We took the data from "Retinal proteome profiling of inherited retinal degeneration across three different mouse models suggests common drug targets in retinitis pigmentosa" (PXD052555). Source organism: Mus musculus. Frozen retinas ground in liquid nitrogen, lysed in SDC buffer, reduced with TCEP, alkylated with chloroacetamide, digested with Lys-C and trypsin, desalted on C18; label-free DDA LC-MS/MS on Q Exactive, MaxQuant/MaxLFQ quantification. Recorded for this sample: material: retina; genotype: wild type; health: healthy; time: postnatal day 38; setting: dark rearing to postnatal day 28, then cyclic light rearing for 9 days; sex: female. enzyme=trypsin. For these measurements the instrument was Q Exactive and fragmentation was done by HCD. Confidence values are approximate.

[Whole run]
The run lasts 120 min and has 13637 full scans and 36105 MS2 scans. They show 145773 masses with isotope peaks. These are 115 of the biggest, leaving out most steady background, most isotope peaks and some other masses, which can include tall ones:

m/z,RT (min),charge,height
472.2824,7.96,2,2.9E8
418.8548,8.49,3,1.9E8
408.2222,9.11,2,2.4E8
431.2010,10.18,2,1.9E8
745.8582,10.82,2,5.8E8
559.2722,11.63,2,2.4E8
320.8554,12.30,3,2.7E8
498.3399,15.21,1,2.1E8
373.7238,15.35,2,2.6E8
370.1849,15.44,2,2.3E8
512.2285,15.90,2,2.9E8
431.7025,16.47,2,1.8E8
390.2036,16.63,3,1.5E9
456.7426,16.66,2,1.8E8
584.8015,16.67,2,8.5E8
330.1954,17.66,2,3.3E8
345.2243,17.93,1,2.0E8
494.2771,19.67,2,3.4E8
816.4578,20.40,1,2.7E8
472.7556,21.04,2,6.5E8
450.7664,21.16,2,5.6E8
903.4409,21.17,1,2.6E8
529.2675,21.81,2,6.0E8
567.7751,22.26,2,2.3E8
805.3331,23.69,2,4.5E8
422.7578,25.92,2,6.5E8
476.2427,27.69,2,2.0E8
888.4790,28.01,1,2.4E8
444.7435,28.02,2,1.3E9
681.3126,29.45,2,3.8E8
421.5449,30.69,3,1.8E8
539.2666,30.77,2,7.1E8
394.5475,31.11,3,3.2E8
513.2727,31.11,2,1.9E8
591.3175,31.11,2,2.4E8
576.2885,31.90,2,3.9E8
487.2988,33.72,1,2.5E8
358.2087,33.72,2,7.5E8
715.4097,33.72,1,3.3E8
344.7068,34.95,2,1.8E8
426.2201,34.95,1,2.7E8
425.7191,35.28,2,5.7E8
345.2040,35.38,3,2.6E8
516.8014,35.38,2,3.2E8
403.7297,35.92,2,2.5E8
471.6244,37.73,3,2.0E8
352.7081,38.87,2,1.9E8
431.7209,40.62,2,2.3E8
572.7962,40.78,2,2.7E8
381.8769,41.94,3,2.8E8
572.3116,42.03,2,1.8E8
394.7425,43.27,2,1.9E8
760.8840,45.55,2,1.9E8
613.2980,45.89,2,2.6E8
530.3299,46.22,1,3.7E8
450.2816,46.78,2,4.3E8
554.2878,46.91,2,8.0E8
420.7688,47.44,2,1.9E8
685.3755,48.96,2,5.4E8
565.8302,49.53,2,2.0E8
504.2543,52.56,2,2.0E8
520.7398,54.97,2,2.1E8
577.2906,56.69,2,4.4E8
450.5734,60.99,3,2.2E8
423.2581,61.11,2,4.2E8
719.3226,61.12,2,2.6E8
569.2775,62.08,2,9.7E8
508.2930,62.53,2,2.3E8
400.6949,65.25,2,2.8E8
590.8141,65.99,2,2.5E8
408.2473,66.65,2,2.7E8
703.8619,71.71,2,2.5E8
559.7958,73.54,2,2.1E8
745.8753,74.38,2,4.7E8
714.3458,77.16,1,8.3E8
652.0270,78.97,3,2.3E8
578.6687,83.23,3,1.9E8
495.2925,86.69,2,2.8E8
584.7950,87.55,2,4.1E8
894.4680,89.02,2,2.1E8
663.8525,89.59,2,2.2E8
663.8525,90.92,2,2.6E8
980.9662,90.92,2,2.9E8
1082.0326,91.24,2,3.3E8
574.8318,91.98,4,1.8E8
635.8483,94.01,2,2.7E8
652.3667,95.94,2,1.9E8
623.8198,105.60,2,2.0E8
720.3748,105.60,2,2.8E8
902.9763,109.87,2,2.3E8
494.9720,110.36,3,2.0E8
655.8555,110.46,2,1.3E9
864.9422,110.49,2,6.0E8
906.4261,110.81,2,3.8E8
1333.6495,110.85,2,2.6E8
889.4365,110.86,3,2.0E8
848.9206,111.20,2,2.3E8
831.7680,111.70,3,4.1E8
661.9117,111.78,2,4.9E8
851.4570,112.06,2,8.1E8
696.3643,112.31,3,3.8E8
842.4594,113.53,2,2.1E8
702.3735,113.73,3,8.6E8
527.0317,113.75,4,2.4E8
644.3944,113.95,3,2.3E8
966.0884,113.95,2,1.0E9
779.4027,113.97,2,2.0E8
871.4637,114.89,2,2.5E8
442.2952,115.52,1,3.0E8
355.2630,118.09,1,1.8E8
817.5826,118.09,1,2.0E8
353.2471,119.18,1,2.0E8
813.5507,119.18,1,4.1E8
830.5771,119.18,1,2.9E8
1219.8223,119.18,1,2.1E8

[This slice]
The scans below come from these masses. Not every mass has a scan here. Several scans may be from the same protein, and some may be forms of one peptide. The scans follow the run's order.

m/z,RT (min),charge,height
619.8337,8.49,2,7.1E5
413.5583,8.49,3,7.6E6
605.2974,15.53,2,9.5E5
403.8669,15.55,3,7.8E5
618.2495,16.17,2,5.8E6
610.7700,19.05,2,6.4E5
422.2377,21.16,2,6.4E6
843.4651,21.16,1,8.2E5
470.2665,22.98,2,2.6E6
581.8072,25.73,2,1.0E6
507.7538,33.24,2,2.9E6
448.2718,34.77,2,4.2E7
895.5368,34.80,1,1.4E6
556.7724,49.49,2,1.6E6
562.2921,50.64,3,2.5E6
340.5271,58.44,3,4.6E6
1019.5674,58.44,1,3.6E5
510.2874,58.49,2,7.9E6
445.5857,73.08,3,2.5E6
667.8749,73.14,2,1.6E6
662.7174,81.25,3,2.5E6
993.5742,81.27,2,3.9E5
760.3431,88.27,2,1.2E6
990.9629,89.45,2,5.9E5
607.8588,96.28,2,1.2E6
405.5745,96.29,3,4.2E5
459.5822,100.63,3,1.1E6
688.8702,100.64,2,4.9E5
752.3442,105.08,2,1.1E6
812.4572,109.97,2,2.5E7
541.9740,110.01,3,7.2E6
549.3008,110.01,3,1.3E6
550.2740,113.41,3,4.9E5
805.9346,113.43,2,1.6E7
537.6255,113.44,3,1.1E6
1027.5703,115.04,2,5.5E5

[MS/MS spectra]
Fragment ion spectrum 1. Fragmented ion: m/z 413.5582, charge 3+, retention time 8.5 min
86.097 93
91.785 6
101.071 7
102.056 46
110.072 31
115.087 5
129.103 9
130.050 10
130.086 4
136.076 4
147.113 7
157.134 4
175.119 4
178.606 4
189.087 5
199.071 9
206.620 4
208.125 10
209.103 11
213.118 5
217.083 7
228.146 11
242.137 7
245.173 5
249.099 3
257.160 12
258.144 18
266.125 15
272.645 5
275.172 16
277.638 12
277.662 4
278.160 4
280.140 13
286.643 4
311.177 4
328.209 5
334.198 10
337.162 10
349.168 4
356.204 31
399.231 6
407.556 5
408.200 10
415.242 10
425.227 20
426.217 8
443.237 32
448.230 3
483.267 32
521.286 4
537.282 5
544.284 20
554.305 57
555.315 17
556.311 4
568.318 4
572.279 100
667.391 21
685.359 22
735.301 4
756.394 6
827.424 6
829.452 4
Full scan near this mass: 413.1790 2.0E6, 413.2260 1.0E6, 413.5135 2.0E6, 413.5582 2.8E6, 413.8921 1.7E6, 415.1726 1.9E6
Best candidate: RAQSELAAHQK - very strong
Fragment matches: 147.113 = y1+, 275.172 = y2+, 206.620 = y3++, 483.267 = y4+, 242.137 = y4++, 554.305 = y5+, 667.391 = y6+, 334.198 = y6++, 228.146 = b2+, 356.204 = b3+, 178.606 = b3++, 443.237 = b4+, 572.279 = b5+, 286.643 = b5++, 685.359 = b6+, 756.394 = b7+, 129.103 = y1-H2O+, 130.086 = y1-NH3+, 257.160 = y2-H2O+, 258.144 = y2-NH3+, 537.282 = y5-NH3+, 425.227 = b4-H2O+, 213.118 = b4-H2O++, 277.638 = b5-H2O++, 328.209 = a3+, 415.242 = a4+, 544.284 = a5+, 407.556 = p-H2O+++, 189.087 = internal-SE-CO, 199.071 = internal-SE-H2O, 209.103 = internal-AH, 217.083 = internal-SE, 266.125 = internal-HQ, 280.140 = internal-AAH, 337.162 = internal-AHQ, 408.200 = internal-AAHQ, 86.097 = imm. L/I, 101.071 = imm. Q, 102.056 = imm. E, 110.072 = imm. H

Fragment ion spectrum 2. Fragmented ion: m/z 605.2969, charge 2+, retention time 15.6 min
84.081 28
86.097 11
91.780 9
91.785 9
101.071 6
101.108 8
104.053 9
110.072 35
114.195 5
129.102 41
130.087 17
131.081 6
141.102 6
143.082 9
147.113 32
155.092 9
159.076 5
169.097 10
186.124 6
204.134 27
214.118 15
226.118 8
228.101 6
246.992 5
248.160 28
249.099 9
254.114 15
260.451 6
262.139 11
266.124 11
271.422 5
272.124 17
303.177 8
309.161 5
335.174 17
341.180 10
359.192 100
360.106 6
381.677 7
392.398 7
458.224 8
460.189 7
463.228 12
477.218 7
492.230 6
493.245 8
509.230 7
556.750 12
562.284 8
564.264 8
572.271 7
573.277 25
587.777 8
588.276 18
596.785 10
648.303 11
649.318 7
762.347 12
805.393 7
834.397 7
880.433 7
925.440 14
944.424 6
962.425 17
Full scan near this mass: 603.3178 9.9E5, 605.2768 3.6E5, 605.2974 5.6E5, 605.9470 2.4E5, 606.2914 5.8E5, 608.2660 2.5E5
Best candidate: ARGTFDNAETK - very strong
Fragment matches: 147.113 = y1+, 248.160 = y2+, 562.284 = y5+, 925.440 = y8+, 648.303 = b6+, 762.347 = b7+, 381.677 = b7++, 962.425 = b9+, 129.102 = y1-H2O+, 130.087 = y1-NH3+, 359.192 = y3-H2O+, 944.424 = b9-H2O+, 596.785 = p-NH3++, 84.081 = imm. K-NH3, 101.108 = imm. K

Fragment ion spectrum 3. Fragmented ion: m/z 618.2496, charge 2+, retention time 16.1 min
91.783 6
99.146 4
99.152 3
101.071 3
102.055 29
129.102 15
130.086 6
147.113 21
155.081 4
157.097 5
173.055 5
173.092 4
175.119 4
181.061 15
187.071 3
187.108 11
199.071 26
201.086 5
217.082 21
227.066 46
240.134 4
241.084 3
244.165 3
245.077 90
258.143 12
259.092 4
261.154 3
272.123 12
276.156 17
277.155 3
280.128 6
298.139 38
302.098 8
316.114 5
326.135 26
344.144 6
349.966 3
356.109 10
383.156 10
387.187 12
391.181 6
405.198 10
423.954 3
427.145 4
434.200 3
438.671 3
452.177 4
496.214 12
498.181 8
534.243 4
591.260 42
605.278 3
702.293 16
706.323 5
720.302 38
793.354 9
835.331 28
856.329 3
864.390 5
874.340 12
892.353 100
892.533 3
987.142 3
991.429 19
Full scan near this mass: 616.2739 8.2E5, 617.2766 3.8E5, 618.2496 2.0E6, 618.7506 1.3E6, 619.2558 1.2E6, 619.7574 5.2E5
Best candidate: EDVGDEGEEEK - very strong
Fragment matches: 147.113 = y1+, 276.156 = y2+, 405.198 = y3+, 534.243 = y4+, 591.260 = y5+, 720.302 = y6+, 835.331 = y7+, 892.353 = y8+, 991.429 = y9+, 496.214 = y9++, 245.077 = b2+, 344.144 = b3+, 129.102 = y1-H2O+, 130.086 = y1-NH3+, 258.143 = y2-H2O+, 387.187 = y3-H2O+, 702.293 = y6-H2O+, 874.340 = y8-H2O+, 227.066 = b2-H2O+, 326.135 = b3-H2O+, 383.156 = b4-H2O+, 498.181 = b5-H2O+, 102.055 = a1+, 217.082 = a2+, 157.097 = internal-VG, 173.055 = internal-GD, 187.071 = internal-EG, 241.084 = internal-EE-H2O, 259.092 = internal-EE, 272.123 = internal-DVG, 302.098 = internal-GDE, 316.114 = internal-EGE

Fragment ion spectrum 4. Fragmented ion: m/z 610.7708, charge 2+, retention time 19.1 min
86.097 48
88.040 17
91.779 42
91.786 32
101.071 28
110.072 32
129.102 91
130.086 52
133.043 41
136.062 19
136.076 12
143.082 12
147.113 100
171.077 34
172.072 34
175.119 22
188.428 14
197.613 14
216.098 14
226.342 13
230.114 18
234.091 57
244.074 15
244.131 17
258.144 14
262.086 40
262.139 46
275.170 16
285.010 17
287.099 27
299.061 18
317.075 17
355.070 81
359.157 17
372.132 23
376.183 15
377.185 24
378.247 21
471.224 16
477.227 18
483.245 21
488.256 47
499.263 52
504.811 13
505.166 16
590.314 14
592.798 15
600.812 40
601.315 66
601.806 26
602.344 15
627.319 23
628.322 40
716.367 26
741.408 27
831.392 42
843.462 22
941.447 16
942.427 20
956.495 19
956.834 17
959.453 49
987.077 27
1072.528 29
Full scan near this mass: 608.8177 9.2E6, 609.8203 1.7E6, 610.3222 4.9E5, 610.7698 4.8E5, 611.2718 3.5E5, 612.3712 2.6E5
Best candidate: C(+57.02)TQDDINQAR - very strong
Fragment matches: 175.119 = y1+, 488.256 = y4+, 716.367 = y6+, 831.392 = y7+, 959.453 = y8+, 262.086 = b2+, 505.166 = b4+, 941.447 = y8-H2O+, 942.427 = y8-NH3+, 244.074 = b2-H2O+, 372.132 = b3-H2O+, 133.043 = a1+, 234.091 = a2+, 86.097 = imm. L/I, 88.040 = imm. D, 101.071 = imm. Q

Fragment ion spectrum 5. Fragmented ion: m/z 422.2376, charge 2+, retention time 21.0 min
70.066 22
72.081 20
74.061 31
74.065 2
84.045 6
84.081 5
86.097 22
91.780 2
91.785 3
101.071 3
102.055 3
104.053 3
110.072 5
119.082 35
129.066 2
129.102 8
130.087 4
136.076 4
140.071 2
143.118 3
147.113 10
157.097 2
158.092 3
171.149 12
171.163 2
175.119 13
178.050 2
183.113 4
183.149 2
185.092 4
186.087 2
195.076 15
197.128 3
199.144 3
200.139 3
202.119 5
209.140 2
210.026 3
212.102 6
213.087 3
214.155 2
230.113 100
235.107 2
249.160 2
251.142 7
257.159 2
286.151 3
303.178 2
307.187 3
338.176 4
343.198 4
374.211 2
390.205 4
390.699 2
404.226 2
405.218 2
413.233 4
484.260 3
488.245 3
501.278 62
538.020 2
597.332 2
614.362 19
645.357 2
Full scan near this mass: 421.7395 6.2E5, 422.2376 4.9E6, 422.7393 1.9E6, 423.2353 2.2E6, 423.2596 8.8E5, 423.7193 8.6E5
Best candidate: TQIPTQR - very strong
Fragment matches: 175.119 = y1+, 303.178 = y2+, 404.226 = y3+, 501.278 = y4+, 251.142 = y4++, 614.362 = y5+, 230.113 = b2+, 343.198 = b3+, 158.092 = y1-NH3+, 286.151 = y2-NH3+, 597.332 = y5-NH3+, 212.102 = b2-H2O+, 213.087 = b2-NH3+, 74.061 = a1+, 202.119 = a2+, 413.233 = p-H2O++, 70.066 = imm. P, 84.045 = imm. Q-NH3, 86.097 = imm. L/I, 101.071 = imm. Q

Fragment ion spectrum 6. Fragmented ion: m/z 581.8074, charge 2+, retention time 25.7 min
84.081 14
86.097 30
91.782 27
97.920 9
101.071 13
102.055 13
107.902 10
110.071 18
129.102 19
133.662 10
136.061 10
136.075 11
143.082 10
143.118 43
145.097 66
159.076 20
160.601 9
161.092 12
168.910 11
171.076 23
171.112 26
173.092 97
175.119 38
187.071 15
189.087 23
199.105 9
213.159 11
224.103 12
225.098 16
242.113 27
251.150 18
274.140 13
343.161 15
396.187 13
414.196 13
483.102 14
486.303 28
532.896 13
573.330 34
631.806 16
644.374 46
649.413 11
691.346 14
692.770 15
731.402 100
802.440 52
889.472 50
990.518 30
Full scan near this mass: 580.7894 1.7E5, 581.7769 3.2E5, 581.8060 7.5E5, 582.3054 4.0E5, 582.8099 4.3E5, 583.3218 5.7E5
Best candidate: TATSASASPTLR - very strong
Fragment matches: 175.119 = y1+, 486.303 = y4+, 573.330 = y5+, 644.374 = y6+, 731.402 = y7+, 802.440 = y8+, 889.472 = y9+, 990.518 = y10+, 173.092 = b2+, 274.140 = b3+, 343.161 = b4-H2O+, 414.196 = b5-H2O+, 145.097 = a2+, 159.076 = internal-SA, 161.092 = internal-TS-CO, 171.076 = internal-TS-H2O, 171.112 = internal-PT-CO, 189.087 = internal-TS, 199.105 = internal-PT, 86.097 = imm. L/I

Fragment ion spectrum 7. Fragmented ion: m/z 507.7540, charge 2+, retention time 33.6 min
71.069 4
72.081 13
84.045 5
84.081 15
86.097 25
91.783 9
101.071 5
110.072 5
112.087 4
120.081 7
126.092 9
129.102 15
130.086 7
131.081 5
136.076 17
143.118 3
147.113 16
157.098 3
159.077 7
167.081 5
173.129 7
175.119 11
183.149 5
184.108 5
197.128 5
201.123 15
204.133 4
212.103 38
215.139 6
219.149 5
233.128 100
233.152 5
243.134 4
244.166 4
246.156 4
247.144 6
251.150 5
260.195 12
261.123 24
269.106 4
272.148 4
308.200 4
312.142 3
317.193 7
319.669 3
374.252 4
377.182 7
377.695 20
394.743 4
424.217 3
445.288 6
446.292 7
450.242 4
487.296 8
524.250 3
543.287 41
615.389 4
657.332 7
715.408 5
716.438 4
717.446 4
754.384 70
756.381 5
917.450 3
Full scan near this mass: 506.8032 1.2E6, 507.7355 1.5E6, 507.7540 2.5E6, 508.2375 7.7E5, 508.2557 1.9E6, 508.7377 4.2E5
Best candidate: PYPNPEAAR - very strong
Fragment matches: 175.119 = y1+, 246.156 = y2+, 317.193 = y3+, 543.287 = y5+, 272.148 = y5++, 657.332 = y6+, 754.384 = y7+, 377.695 = y7++, 917.450 = y8+, 261.123 = b2+, 233.128 = a2+, 184.108 = internal-PN-CO, 212.103 = internal-PN, 84.045 = imm. E-H2O, 112.087 = imm. R-NH3, 136.076 = imm. Y

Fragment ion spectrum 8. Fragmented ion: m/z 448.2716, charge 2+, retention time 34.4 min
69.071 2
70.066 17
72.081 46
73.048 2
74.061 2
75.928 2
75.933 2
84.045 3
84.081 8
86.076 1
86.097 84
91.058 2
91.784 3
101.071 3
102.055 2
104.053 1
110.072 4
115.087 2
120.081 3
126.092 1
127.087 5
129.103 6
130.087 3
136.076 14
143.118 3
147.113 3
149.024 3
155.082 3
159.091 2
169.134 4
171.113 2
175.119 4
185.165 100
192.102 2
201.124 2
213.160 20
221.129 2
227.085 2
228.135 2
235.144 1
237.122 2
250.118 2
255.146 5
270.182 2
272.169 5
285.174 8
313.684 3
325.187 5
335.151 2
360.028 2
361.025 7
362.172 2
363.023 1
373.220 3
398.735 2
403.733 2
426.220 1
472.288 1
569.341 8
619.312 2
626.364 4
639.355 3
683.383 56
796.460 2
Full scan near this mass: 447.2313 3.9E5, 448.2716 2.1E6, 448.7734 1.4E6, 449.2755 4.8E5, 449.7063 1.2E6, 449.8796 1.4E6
Best candidate: VIGGPVTPR - very strong
Fragment matches: 175.119 = y1+, 272.169 = y2+, 373.220 = y3+, 472.288 = y4+, 569.341 = y5+, 285.174 = y5++, 626.364 = y6+, 313.684 = y6++, 683.383 = y7+, 796.460 = y8+, 398.735 = y8++, 213.160 = b2+, 270.182 = b3+, 255.146 = y2-NH3+, 228.135 = y4-NH3++, 185.165 = a2+, 127.087 = internal-GP-CO, 143.118 = internal-IG-CO, 155.082 = internal-GP, 171.113 = internal-IG, 201.124 = internal-VT, 325.187 = internal-IGGP, 70.066 = imm. P, 72.081 = imm. V, 74.061 = imm. T, 86.097 = imm. L/I

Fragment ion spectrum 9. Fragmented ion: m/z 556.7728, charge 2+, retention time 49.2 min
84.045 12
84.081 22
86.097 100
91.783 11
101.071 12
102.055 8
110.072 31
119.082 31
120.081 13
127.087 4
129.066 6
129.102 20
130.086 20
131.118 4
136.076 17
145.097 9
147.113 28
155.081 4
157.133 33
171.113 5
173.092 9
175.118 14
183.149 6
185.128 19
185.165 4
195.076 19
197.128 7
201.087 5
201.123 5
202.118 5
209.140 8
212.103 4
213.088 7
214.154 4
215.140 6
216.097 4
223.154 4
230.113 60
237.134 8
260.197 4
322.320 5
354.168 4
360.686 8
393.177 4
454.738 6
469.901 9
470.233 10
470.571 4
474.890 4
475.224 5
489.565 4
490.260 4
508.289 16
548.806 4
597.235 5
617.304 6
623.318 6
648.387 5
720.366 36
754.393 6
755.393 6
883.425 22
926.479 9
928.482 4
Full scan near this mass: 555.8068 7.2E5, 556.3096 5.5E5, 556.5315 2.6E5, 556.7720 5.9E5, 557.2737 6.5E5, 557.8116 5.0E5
Best candidate: TQYPDVYAR - very strong
Fragment matches: 175.118 = y1+, 508.289 = y4+, 623.318 = y5+, 720.366 = y6+, 360.686 = y6++, 883.425 = y7+, 230.113 = b2+, 393.177 = b3+, 212.103 = b2-H2O+, 213.088 = b2-NH3+, 202.118 = a2+, 84.045 = imm. Q-NH3, 101.071 = imm. Q, 136.076 = imm. Y

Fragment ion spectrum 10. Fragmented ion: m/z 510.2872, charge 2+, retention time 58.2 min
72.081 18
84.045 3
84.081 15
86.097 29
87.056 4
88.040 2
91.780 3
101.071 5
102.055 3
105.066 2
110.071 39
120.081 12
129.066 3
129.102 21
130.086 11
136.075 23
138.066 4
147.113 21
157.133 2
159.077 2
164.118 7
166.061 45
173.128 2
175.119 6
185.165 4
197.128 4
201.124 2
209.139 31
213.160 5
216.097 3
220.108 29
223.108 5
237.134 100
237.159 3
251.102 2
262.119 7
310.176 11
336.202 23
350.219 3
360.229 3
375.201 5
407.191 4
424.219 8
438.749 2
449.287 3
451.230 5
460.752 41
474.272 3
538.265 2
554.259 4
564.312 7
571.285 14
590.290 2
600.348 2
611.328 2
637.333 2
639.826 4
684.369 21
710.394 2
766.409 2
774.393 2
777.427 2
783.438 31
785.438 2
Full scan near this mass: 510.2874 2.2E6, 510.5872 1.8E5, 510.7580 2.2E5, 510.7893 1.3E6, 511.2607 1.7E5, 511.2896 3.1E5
Best candidate: VHVIFNYK - very strong
Fragment matches: 147.113 = y1+, 310.176 = y2+, 424.219 = y3+, 571.285 = y4+, 684.369 = y5+, 783.438 = y6+, 460.752 = y7++, 237.134 = b2+, 336.202 = b3+, 449.287 = b4+, 710.394 = b6+, 129.102 = y1-H2O+, 130.086 = y1-NH3+, 407.191 = y3-NH3+, 554.259 = y4-NH3+, 766.409 = y6-NH3+, 209.139 = a2+, 185.165 = internal-VI-CO, 213.160 = internal-VI, 262.119 = internal-FN, 350.219 = internal-HVI, 360.229 = internal-VIF, 375.201 = internal-IFN, 474.272 = internal-VIFN, 538.265 = internal-IFNY, 72.081 = imm. V, 84.081 = imm. K-NH3, 86.097 = imm. L/I, 87.056 = imm. N, 110.071 = imm. H, 120.081 = imm. F, 136.075 = imm. Y

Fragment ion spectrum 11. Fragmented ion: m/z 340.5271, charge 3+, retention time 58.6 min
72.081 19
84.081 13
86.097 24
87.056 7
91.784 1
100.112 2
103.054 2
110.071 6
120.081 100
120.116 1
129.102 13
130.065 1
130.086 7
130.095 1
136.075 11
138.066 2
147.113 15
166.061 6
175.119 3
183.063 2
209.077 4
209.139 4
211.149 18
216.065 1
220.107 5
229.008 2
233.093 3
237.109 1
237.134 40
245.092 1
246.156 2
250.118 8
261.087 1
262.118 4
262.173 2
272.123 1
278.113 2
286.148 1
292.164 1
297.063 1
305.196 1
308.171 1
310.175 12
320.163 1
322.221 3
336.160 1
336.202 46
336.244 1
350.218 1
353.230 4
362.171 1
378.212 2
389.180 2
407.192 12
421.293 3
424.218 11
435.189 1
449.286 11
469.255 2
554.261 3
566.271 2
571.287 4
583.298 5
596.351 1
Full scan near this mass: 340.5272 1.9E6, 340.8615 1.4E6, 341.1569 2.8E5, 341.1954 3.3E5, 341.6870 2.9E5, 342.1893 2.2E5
The same neutral mass as scan 10, at another charge and at about the same time. Shared peaks include that scan's b2+, b3+, b4+, y1+, y2+, y3+ and y4+.
Best candidate: VHVIFNYK - very strong
Fragment matches: 147.113 = y1+, 310.175 = y2+, 424.218 = y3+, 571.287 = y4+, 286.148 = y4++, 237.134 = b2+, 336.202 = b3+, 449.286 = b4+, 596.351 = b5+, 129.102 = y1-H2O+, 130.086 = y1-NH3+, 292.164 = y2-H2O+, 407.192 = y3-NH3+, 554.261 = y4-NH3+, 209.139 = a2+, 421.293 = a4+, 250.118 = internal-NY-CO, 262.118 = internal-FN, 278.113 = internal-NY, 350.218 = internal-HVI, 72.081 = imm. V, 84.081 = imm. K-NH3, 86.097 = imm. L/I, 87.056 = imm. N, 110.071 = imm. H, 120.081 = imm. F, 136.075 = imm. Y

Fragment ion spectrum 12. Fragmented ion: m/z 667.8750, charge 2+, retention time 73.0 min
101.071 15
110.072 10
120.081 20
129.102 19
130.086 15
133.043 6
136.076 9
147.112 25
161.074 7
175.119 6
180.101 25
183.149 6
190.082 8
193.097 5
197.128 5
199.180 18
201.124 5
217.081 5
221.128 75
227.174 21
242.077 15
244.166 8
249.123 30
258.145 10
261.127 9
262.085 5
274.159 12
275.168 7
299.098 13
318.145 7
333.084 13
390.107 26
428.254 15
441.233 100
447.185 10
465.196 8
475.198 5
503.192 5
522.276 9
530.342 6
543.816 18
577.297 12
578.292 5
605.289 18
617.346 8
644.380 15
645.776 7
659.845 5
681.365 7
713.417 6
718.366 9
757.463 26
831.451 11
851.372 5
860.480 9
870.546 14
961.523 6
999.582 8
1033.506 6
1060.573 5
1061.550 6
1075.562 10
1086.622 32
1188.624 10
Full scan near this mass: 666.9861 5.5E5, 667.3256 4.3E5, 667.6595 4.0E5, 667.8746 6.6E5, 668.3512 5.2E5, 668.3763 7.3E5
Best candidate: TFSEILNRVQK - very strong
Fragment matches: 147.112 = y1+, 275.168 = y2+, 530.342 = y4+, 644.380 = y5+, 757.463 = y6+, 870.546 = y7+, 999.582 = y8+, 1086.622 = y9+, 543.816 = y9++, 617.346 = y10++, 249.123 = b2+, 465.196 = b4+, 961.523 = b8+, 1060.573 = b9+, 1188.624 = b10+, 129.102 = y1-H2O+, 130.086 = y1-NH3+, 258.145 = y2-NH3+, 318.145 = b3-H2O+, 447.185 = b4-H2O+, 522.276 = b9-NH3++, 221.128 = a2+, 199.180 = internal-IL-CO, 217.081 = internal-SE, 227.174 = internal-IL, 101.071 = imm. Q, 120.081 = imm. F

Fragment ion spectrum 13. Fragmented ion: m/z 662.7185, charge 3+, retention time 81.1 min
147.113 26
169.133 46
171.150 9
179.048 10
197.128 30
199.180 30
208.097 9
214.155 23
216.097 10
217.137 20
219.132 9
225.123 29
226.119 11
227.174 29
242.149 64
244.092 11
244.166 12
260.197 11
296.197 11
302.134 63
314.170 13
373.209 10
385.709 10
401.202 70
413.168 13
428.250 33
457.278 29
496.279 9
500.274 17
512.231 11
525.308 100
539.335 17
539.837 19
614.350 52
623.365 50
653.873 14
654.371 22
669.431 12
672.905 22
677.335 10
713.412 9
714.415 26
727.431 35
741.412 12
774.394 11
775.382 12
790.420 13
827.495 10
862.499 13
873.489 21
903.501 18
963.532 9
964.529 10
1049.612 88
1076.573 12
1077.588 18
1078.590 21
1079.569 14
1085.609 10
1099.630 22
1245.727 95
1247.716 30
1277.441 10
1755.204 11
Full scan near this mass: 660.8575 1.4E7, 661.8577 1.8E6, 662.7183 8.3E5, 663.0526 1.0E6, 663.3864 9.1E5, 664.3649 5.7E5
Best candidate: LQSDVVVPVPQSHQVLIK - strong
Fragment matches: 147.113 = y1+, 260.197 = y2+, 1049.612 = y9+, 525.308 = y9++, 1245.727 = y11+, 623.365 = y11++, 672.905 = y12++, 242.149 = b2+, 741.412 = b7+, 225.123 = b2-NH3+, 214.155 = a2+, 296.197 = internal-VVP, 302.134 = internal-SDV, 314.170 = internal-DVV, 401.202 = internal-SDVV, 677.335 = internal-PQSHQV

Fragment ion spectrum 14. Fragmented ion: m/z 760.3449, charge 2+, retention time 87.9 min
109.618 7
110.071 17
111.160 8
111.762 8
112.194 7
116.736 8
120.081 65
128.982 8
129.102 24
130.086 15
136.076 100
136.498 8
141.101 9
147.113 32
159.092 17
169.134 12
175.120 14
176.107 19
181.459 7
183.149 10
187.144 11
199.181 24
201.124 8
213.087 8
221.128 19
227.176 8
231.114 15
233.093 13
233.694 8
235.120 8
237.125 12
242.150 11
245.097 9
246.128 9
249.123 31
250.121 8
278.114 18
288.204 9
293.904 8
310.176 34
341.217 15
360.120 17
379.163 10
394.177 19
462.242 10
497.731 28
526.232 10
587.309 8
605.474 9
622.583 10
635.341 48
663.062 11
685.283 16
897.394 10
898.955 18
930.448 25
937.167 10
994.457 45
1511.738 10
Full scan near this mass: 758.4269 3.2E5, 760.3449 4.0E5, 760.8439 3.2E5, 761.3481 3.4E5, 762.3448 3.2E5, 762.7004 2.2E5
Best candidate: FTYNPM(+15.99)DPLDYK - very strong
Fragment matches: 147.113 = y1+, 310.176 = y2+, 635.341 = y5+, 897.394 = y7+, 994.457 = y8+, 497.731 = y8++, 249.123 = b2+, 526.232 = b4+, 129.102 = y1-H2O+, 130.086 = y1-NH3+, 231.114 = b2-H2O+, 394.177 = b3-H2O+, 221.128 = a2+, 213.087 = internal-DP, 245.097 = internal-PM(+15.99), 250.121 = internal-YN-CO, 278.114 = internal-YN, 360.120 = internal-PM(+15.99)D, 379.163 = internal-TYN, 685.283 = internal-PM(+15.99)DPLD, 120.081 = imm. F, 136.076 = imm. Y

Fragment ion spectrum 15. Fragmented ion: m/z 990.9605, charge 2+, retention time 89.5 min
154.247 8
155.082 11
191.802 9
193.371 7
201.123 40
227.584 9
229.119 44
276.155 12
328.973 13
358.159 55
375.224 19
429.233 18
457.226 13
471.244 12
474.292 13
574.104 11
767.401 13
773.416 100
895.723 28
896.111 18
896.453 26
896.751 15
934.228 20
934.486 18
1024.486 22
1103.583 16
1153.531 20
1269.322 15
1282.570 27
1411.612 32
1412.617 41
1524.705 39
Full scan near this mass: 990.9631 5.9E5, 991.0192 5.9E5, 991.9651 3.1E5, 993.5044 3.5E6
Best candidate: VEEVLEEEEEEYVVEK - very strong
Fragment matches: 276.155 = y2+, 375.224 = y3+, 474.292 = y4+, 1024.486 = y8+, 1153.531 = y9+, 1282.570 = y10+, 1411.612 = y11+, 1524.705 = y12+, 229.119 = b2+, 358.159 = b3+, 457.226 = b4+, 201.123 = a2+, 429.233 = a4+, 471.244 = internal-EEVL, 1412.617 = y11+ iso1

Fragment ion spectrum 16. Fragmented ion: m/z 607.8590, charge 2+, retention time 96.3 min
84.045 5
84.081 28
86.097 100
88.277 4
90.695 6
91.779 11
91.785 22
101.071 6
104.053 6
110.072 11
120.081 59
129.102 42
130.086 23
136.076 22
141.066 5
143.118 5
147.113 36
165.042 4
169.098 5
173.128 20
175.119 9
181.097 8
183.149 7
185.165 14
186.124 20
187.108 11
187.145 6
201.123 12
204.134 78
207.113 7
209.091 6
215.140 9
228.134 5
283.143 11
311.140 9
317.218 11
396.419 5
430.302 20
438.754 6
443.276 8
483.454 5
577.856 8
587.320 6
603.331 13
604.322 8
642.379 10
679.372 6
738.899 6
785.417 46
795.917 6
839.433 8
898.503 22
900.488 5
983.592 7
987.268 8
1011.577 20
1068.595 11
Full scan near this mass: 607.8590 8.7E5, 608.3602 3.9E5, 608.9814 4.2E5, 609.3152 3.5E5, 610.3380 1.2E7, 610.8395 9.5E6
Best candidate: SLERLADLLGK - very strong
Fragment matches: 147.113 = y1+, 204.134 = y2+, 317.218 = y3+, 430.302 = y4+, 443.276 = y8++, 201.123 = b2+, 785.417 = b7+, 898.503 = b8+, 1011.577 = b9+, 1068.595 = b10+, 129.102 = y1-H2O+, 130.086 = y1-NH3+, 186.124 = y2-H2O+, 187.108 = y2-NH3+, 173.128 = a2+, 983.592 = a9+, 84.045 = imm. E-H2O, 84.081 = imm. K-NH3, 86.097 = imm. L/I

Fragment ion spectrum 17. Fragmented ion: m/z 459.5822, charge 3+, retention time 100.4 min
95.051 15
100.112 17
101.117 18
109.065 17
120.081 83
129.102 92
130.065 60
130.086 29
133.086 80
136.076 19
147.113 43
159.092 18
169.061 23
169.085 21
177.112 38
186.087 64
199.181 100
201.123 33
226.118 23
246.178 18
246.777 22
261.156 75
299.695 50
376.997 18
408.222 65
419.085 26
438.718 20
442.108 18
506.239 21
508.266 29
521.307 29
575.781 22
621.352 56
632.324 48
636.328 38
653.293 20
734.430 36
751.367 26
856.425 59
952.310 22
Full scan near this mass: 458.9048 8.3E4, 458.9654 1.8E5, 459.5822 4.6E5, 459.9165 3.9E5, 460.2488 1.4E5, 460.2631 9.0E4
Best candidate: LIRGWDDLFNK - very strong
Fragment matches: 147.113 = y1+, 261.156 = y2+, 408.222 = y3+, 521.307 = y4+, 636.328 = y5+, 751.367 = y6+, 575.781 = y9++, 632.324 = y10++, 856.425 = b7+, 129.102 = y1-H2O+, 130.086 = y1-NH3+, 199.181 = a2+, 120.081 = imm. F, 159.092 = imm. W

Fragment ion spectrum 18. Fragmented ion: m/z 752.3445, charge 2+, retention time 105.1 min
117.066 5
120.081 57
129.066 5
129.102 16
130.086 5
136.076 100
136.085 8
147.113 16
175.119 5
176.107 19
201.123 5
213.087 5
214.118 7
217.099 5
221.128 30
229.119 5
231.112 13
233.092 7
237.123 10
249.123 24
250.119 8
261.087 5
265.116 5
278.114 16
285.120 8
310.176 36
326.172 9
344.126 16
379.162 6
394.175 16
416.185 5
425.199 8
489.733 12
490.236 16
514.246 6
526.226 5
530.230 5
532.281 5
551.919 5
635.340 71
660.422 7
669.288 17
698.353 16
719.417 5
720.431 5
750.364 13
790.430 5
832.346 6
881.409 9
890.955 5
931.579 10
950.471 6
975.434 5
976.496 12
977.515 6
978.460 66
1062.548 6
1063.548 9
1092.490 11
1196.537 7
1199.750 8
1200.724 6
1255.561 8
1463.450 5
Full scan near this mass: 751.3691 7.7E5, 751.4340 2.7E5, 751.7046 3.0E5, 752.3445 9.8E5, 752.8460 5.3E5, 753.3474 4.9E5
Relative to scan 14, this peptide measures about 16.00 Da lighter. Shared peaks include that scan's b2+, b4+, y1+, y2+ and y5+. Moved by the same mass, divided by the ion's charge: that scan's y7+ to 881.409, y8+ to 978.460, y8++ to 489.733.
Best candidate: FTYNPMDPLDYK - very strong
Fragment matches: 147.113 = y1+, 310.176 = y2+, 425.199 = y3+, 635.340 = y5+, 750.364 = y6+, 881.409 = y7+, 978.460 = y8+, 489.733 = y8++, 1092.490 = y9+, 1255.561 = y10+, 249.123 = b2+, 526.226 = b4+, 129.102 = y1-H2O+, 130.086 = y1-NH3+, 231.112 = b2-H2O+, 394.175 = b3-H2O+, 221.128 = a2+, 201.123 = internal-LD-CO, 213.087 = internal-DP, 229.119 = internal-LD, 237.123 = internal-TY-CO, 250.119 = internal-YN-CO, 265.116 = internal-TY, 278.114 = internal-YN, 326.172 = internal-DPL, 344.126 = internal-PMD, 379.162 = internal-TYN, 669.288 = internal-PMDPLD, 120.081 = imm. F, 136.076 = imm. Y

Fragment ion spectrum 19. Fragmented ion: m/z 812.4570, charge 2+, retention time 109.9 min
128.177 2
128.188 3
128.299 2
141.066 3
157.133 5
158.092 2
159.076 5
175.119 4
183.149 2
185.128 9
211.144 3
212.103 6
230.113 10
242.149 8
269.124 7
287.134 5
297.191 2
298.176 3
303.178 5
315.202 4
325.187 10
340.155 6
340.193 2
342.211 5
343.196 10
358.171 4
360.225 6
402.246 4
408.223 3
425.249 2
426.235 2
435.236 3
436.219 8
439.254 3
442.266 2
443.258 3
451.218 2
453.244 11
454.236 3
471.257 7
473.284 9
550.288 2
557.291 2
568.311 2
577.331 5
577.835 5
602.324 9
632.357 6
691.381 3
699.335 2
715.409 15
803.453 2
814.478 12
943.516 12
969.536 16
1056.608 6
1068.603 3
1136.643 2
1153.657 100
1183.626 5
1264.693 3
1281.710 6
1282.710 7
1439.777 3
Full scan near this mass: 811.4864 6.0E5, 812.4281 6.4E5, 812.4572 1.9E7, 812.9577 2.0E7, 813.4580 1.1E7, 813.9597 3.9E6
Best candidate: LAGTQPLEVLEAVQR - very strong
Fragment matches: 175.119 = y1+, 303.178 = y2+, 402.246 = y3+, 473.284 = y4+, 602.324 = y5+, 715.409 = y6+, 814.478 = y7+, 943.516 = y8+, 1056.608 = y9+, 1153.657 = y10+, 577.331 = y10++, 1281.710 = y11+, 1439.777 = y13+, 185.128 = b2+, 242.149 = b3+, 343.196 = b4+, 471.257 = b5+, 568.311 = b6+, 158.092 = y1-NH3+, 1136.643 = y10-NH3+, 1264.693 = y11-NH3+, 632.357 = y11-H2O++, 325.187 = b4-H2O+, 453.244 = b5-H2O+, 157.133 = a2+, 315.202 = a4+, 443.258 = a5+, 803.453 = p-H2O++, 183.149 = internal-PL-CO, 211.144 = internal-PL, 269.124 = internal-GTQ-H2O, 287.134 = internal-GTQ, 358.171 = internal-AGTQ, 439.254 = internal-PLEV, 577.835 = y10++ iso1, 1282.710 = y11+ iso1
Probable second peptide in the scan: TGAIVDVPVGEELLGR/2 at m/z 812.95, with 159.076 = b2+, 230.113 = b3+, 442.266 = b5+, 557.291 = b6+, 969.536 = y9+, 1068.603 = y10+, 1183.626 = y11+

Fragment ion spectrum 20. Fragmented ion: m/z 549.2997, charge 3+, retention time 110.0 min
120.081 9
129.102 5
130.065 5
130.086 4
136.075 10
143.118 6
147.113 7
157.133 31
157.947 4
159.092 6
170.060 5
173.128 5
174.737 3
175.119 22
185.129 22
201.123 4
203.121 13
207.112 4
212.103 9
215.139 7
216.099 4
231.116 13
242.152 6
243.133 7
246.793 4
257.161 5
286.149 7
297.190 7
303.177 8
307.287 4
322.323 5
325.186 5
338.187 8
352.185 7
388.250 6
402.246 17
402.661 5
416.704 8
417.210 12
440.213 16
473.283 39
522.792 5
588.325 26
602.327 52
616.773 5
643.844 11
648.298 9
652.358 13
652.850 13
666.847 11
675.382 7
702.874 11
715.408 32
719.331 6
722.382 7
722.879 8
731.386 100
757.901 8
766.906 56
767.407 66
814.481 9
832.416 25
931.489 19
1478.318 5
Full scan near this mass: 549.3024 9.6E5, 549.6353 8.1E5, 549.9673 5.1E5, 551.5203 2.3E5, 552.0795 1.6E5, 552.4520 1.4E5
Compared with scan 19, this peptide measures about 21.98 Da heavier. The peaks in common include that scan's b3+, y1+, y2+, y3+, y4+, y5+, y6+ and y7+. Moved by the same mass, divided by the ion's charge: scan 19's y10++ to 588.325.
Best candidate: LAGTQPLEVLEAVQR, carrying a sodium ion in place of a proton (+21.982 Da) at an undetermined site - strong
Fragment matches: 175.119 = y1+, 303.177 = y2+, 402.246 = y3+, 473.283 = y4+, 602.327 = y5+, 715.408 = y6+, 814.481 = y7+, 588.325 = y10++, 652.358 = y11++, 702.874 = y12++, 731.386 = y13++, 766.906 = y14++, 185.129 = b2+, 242.152 = b3+, 832.416 = b8+, 931.489 = b9+, 286.149 = y2-NH3+, 643.844 = y11-NH3++, 722.382 = y13-H2O++, 722.879 = y13-NH3++, 757.901 = y14-H2O++, 325.186 = b4-H2O+, 157.133 = a2+, 215.139 = internal-LE-CO, 243.133 = internal-LE, 767.407 = y14++ iso1

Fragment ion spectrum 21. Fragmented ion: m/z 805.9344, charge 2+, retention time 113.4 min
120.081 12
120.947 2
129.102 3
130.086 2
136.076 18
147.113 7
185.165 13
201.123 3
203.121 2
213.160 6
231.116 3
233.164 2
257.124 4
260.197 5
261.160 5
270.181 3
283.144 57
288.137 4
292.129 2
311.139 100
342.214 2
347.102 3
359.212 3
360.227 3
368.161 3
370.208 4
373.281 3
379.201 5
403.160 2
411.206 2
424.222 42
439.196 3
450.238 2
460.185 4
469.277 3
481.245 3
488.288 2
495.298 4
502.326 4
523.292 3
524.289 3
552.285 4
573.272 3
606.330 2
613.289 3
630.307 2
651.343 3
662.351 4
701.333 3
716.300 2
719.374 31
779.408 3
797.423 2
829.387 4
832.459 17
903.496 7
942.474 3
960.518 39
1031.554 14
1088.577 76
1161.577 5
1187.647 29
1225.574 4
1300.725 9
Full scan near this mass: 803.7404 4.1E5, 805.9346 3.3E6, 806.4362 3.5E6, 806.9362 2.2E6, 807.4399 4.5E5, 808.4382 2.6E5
Best candidate: YFLVGAGAIGC(+57.02)ELLK - very strong
Fragment matches: 147.113 = y1+, 260.197 = y2+, 373.281 = y3+, 502.326 = y4+, 662.351 = y5+, 719.374 = y6+, 832.459 = y7+, 903.496 = y8+, 960.518 = y9+, 1031.554 = y10+, 1088.577 = y11+, 1187.647 = y12+, 1300.725 = y13+, 311.139 = b2+, 424.222 = b3+, 523.292 = b4+, 651.343 = b6+, 779.408 = b8+, 129.102 = y1-H2O+, 130.086 = y1-NH3+, 283.144 = a2+, 495.298 = a4+, 797.423 = p-NH3++, 185.165 = internal-LV-CO, 213.160 = internal-LV, 233.164 = internal-FL-CO, 257.124 = internal-GAGA, 261.160 = internal-FL, 270.181 = internal-LVG, 347.102 = internal-GC(+57.02)E, 360.227 = internal-FLV, 460.185 = internal-IGC(+57.02)E, 120.081 = imm. F, 136.076 = imm. Y

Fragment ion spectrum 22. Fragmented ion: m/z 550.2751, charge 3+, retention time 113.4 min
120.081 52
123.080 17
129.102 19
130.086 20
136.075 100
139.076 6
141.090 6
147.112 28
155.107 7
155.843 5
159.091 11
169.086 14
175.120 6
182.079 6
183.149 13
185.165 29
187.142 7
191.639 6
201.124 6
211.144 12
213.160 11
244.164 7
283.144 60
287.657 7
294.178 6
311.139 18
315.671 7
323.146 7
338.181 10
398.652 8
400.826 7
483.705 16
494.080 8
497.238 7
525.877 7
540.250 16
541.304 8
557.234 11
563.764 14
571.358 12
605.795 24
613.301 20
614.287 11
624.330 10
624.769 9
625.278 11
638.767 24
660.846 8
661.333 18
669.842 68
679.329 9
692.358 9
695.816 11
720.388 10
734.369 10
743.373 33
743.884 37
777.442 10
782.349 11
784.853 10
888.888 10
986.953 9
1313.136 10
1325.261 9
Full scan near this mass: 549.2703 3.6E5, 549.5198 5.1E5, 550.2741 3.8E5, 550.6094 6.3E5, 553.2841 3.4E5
Best candidate: YFLVGAGAIGC(+57.02)ELLK and a calcium ion in place of two protons (+37.947 Da), position not fixed by the fragments - weak
Fragment matches: 147.112 = y1+, 187.142 = y3++, 563.764 = y11++, 613.301 = y12++, 669.842 = y13++, 743.373 = y14++, 311.139 = b2+, 129.102 = y1-H2O+, 130.086 = y1-NH3+, 661.333 = y13-NH3++, 734.369 = y14-H2O++, 283.144 = a2+, 185.165 = internal-LV-CO, 213.160 = internal-LV, 120.081 = imm. F, 136.075 = imm. Y

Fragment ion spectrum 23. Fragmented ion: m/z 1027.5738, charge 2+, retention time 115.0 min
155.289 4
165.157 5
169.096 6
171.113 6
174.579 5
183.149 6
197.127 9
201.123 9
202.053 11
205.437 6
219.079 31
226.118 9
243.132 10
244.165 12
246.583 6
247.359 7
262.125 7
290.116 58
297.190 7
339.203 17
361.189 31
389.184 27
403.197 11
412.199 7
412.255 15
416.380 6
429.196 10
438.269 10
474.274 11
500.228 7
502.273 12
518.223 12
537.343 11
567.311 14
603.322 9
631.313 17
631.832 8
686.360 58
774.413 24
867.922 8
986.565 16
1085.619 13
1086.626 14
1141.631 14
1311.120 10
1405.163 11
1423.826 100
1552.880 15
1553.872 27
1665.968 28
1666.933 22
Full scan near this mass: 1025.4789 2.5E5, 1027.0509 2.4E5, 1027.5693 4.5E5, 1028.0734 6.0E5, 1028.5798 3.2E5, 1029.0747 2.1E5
Best candidate: AM(+15.99)AVLEPLQVVITNFPAPK - very strong
Fragment matches: 244.165 = y2+, 412.255 = y4+, 774.413 = y7+, 986.565 = y9+, 1423.826 = y13+, 1552.880 = y14+, 1665.968 = y15+, 219.079 = b2+, 290.116 = b3+, 389.184 = b4+, 502.273 = b5+, 631.313 = b6+, 297.190 = y3-H2O+, 226.118 = b3-CH4SO+, 438.269 = b5-CH4SO+, 567.311 = b6-CH4SO+, 262.125 = a3+, 361.189 = a4+, 474.274 = a5+, 169.096 = internal-PA, 171.113 = internal-AV, 243.132 = internal-LE, 339.203 = internal-PLQ, 1553.872 = y14+ iso1

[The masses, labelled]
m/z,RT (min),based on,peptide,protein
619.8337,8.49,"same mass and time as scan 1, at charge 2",RAQSELAAHQK,Psma1
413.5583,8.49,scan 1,RAQSELAAHQK,Psma1
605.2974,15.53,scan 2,ARGTFDNAETK,Dync1h1
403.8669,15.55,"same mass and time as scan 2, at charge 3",ARGTFDNAETK,Dync1h1
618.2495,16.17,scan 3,EDVGDEGEEEK,Dync1h1
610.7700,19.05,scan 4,C(+57.02)TQDDINQAR,Eps15l1
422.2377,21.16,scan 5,TQIPTQR,Psma1
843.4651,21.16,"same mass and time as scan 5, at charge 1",TQIPTQR,Psma1
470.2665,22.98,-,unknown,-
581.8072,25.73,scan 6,TATSASASPTLR,Dnajc6
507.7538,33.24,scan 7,PYPNPEAAR,Cyc1
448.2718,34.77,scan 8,VIGGPVTPR,Pde6g
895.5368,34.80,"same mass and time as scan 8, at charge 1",VIGGPVTPR,Pde6g
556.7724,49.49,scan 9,TQYPDVYAR,Crx
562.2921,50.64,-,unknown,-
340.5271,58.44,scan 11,VHVIFNYK,Calr
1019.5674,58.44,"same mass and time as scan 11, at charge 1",VHVIFNYK,Calr
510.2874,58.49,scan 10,VHVIFNYK,Calr
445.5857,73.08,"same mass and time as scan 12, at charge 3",TFSEILNRVQK,Dync1h1
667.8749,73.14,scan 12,TFSEILNRVQK,Dync1h1
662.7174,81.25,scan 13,LQSDVVVPVPQSHQVLIK,Cryz
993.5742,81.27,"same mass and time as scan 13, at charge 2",LQSDVVVPVPQSHQVLIK,Cryz
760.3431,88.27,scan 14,FTYNPM(+15.99)DPLDYK,Crx
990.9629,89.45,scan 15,VEEVLEEEEEEYVVEK,Cbx1
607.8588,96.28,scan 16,SLERLADLLGK,Dync1h1
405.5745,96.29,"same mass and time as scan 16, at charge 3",SLERLADLLGK,Dync1h1
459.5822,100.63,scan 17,LIRGWDDLFNK,Dync1h1
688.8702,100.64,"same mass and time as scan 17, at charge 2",LIRGWDDLFNK,Dync1h1
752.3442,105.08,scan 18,FTYNPMDPLDYK,Crx
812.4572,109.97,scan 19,LAGTQPLEVLEAVQR,Uba1
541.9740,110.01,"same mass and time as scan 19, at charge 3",LAGTQPLEVLEAVQR,Uba1
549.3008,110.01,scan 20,"LAGTQPLEVLEAVQR and a sodium ion in place of a proton (+21.982 Da), position not fixed by the fragments",Uba1
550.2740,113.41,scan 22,"YFLVGAGAIGC(+57.02)ELLK, carrying a calcium ion in place of two protons (+37.947 Da) at an undetermined site (only a guess)","Uba1 (or a close relative), if the peptide is right"
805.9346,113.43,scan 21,YFLVGAGAIGC(+57.02)ELLK,Uba1 (or a close relative)
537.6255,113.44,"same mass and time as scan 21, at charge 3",YFLVGAGAIGC(+57.02)ELLK,Uba1 (or a close relative)
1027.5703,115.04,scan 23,AM(+15.99)AVLEPLQVVITNFPAPK,Qars1

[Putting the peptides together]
- Scans 1 and 5: 2 peptides of Proteasome subunit alpha type-1 (Psma1, Q9R1P4). These scans cover residues 51-61 and 116-122 of its 263 residues.
- Scans 2, 3, 12, 16 and 17: 5 peptides of Cytoplasmic dynein 1 heavy chain 1 (Dync1h1, Q9JHU4). These scans cover residues 84-94, 871-881, 1087-1097, 1484-1494 and 1598-1608 of its 4644 residues.
- Scans 9, 14 and 18: 2 peptides of Cone-rod homeobox protein (Crx, O54751). These scans cover residues 61-69 and 278-289 of its 299 residues.
- Scans 19, 20 and 21: 2 peptides of Ubiquitin-like modifier-activating enzyme 1 (Uba1, Q02053). These scans cover residues 471-485 and 679-693 of its 1058 residues. 1 of the peptides could also come from a close relative. Scan 22 may belong here too.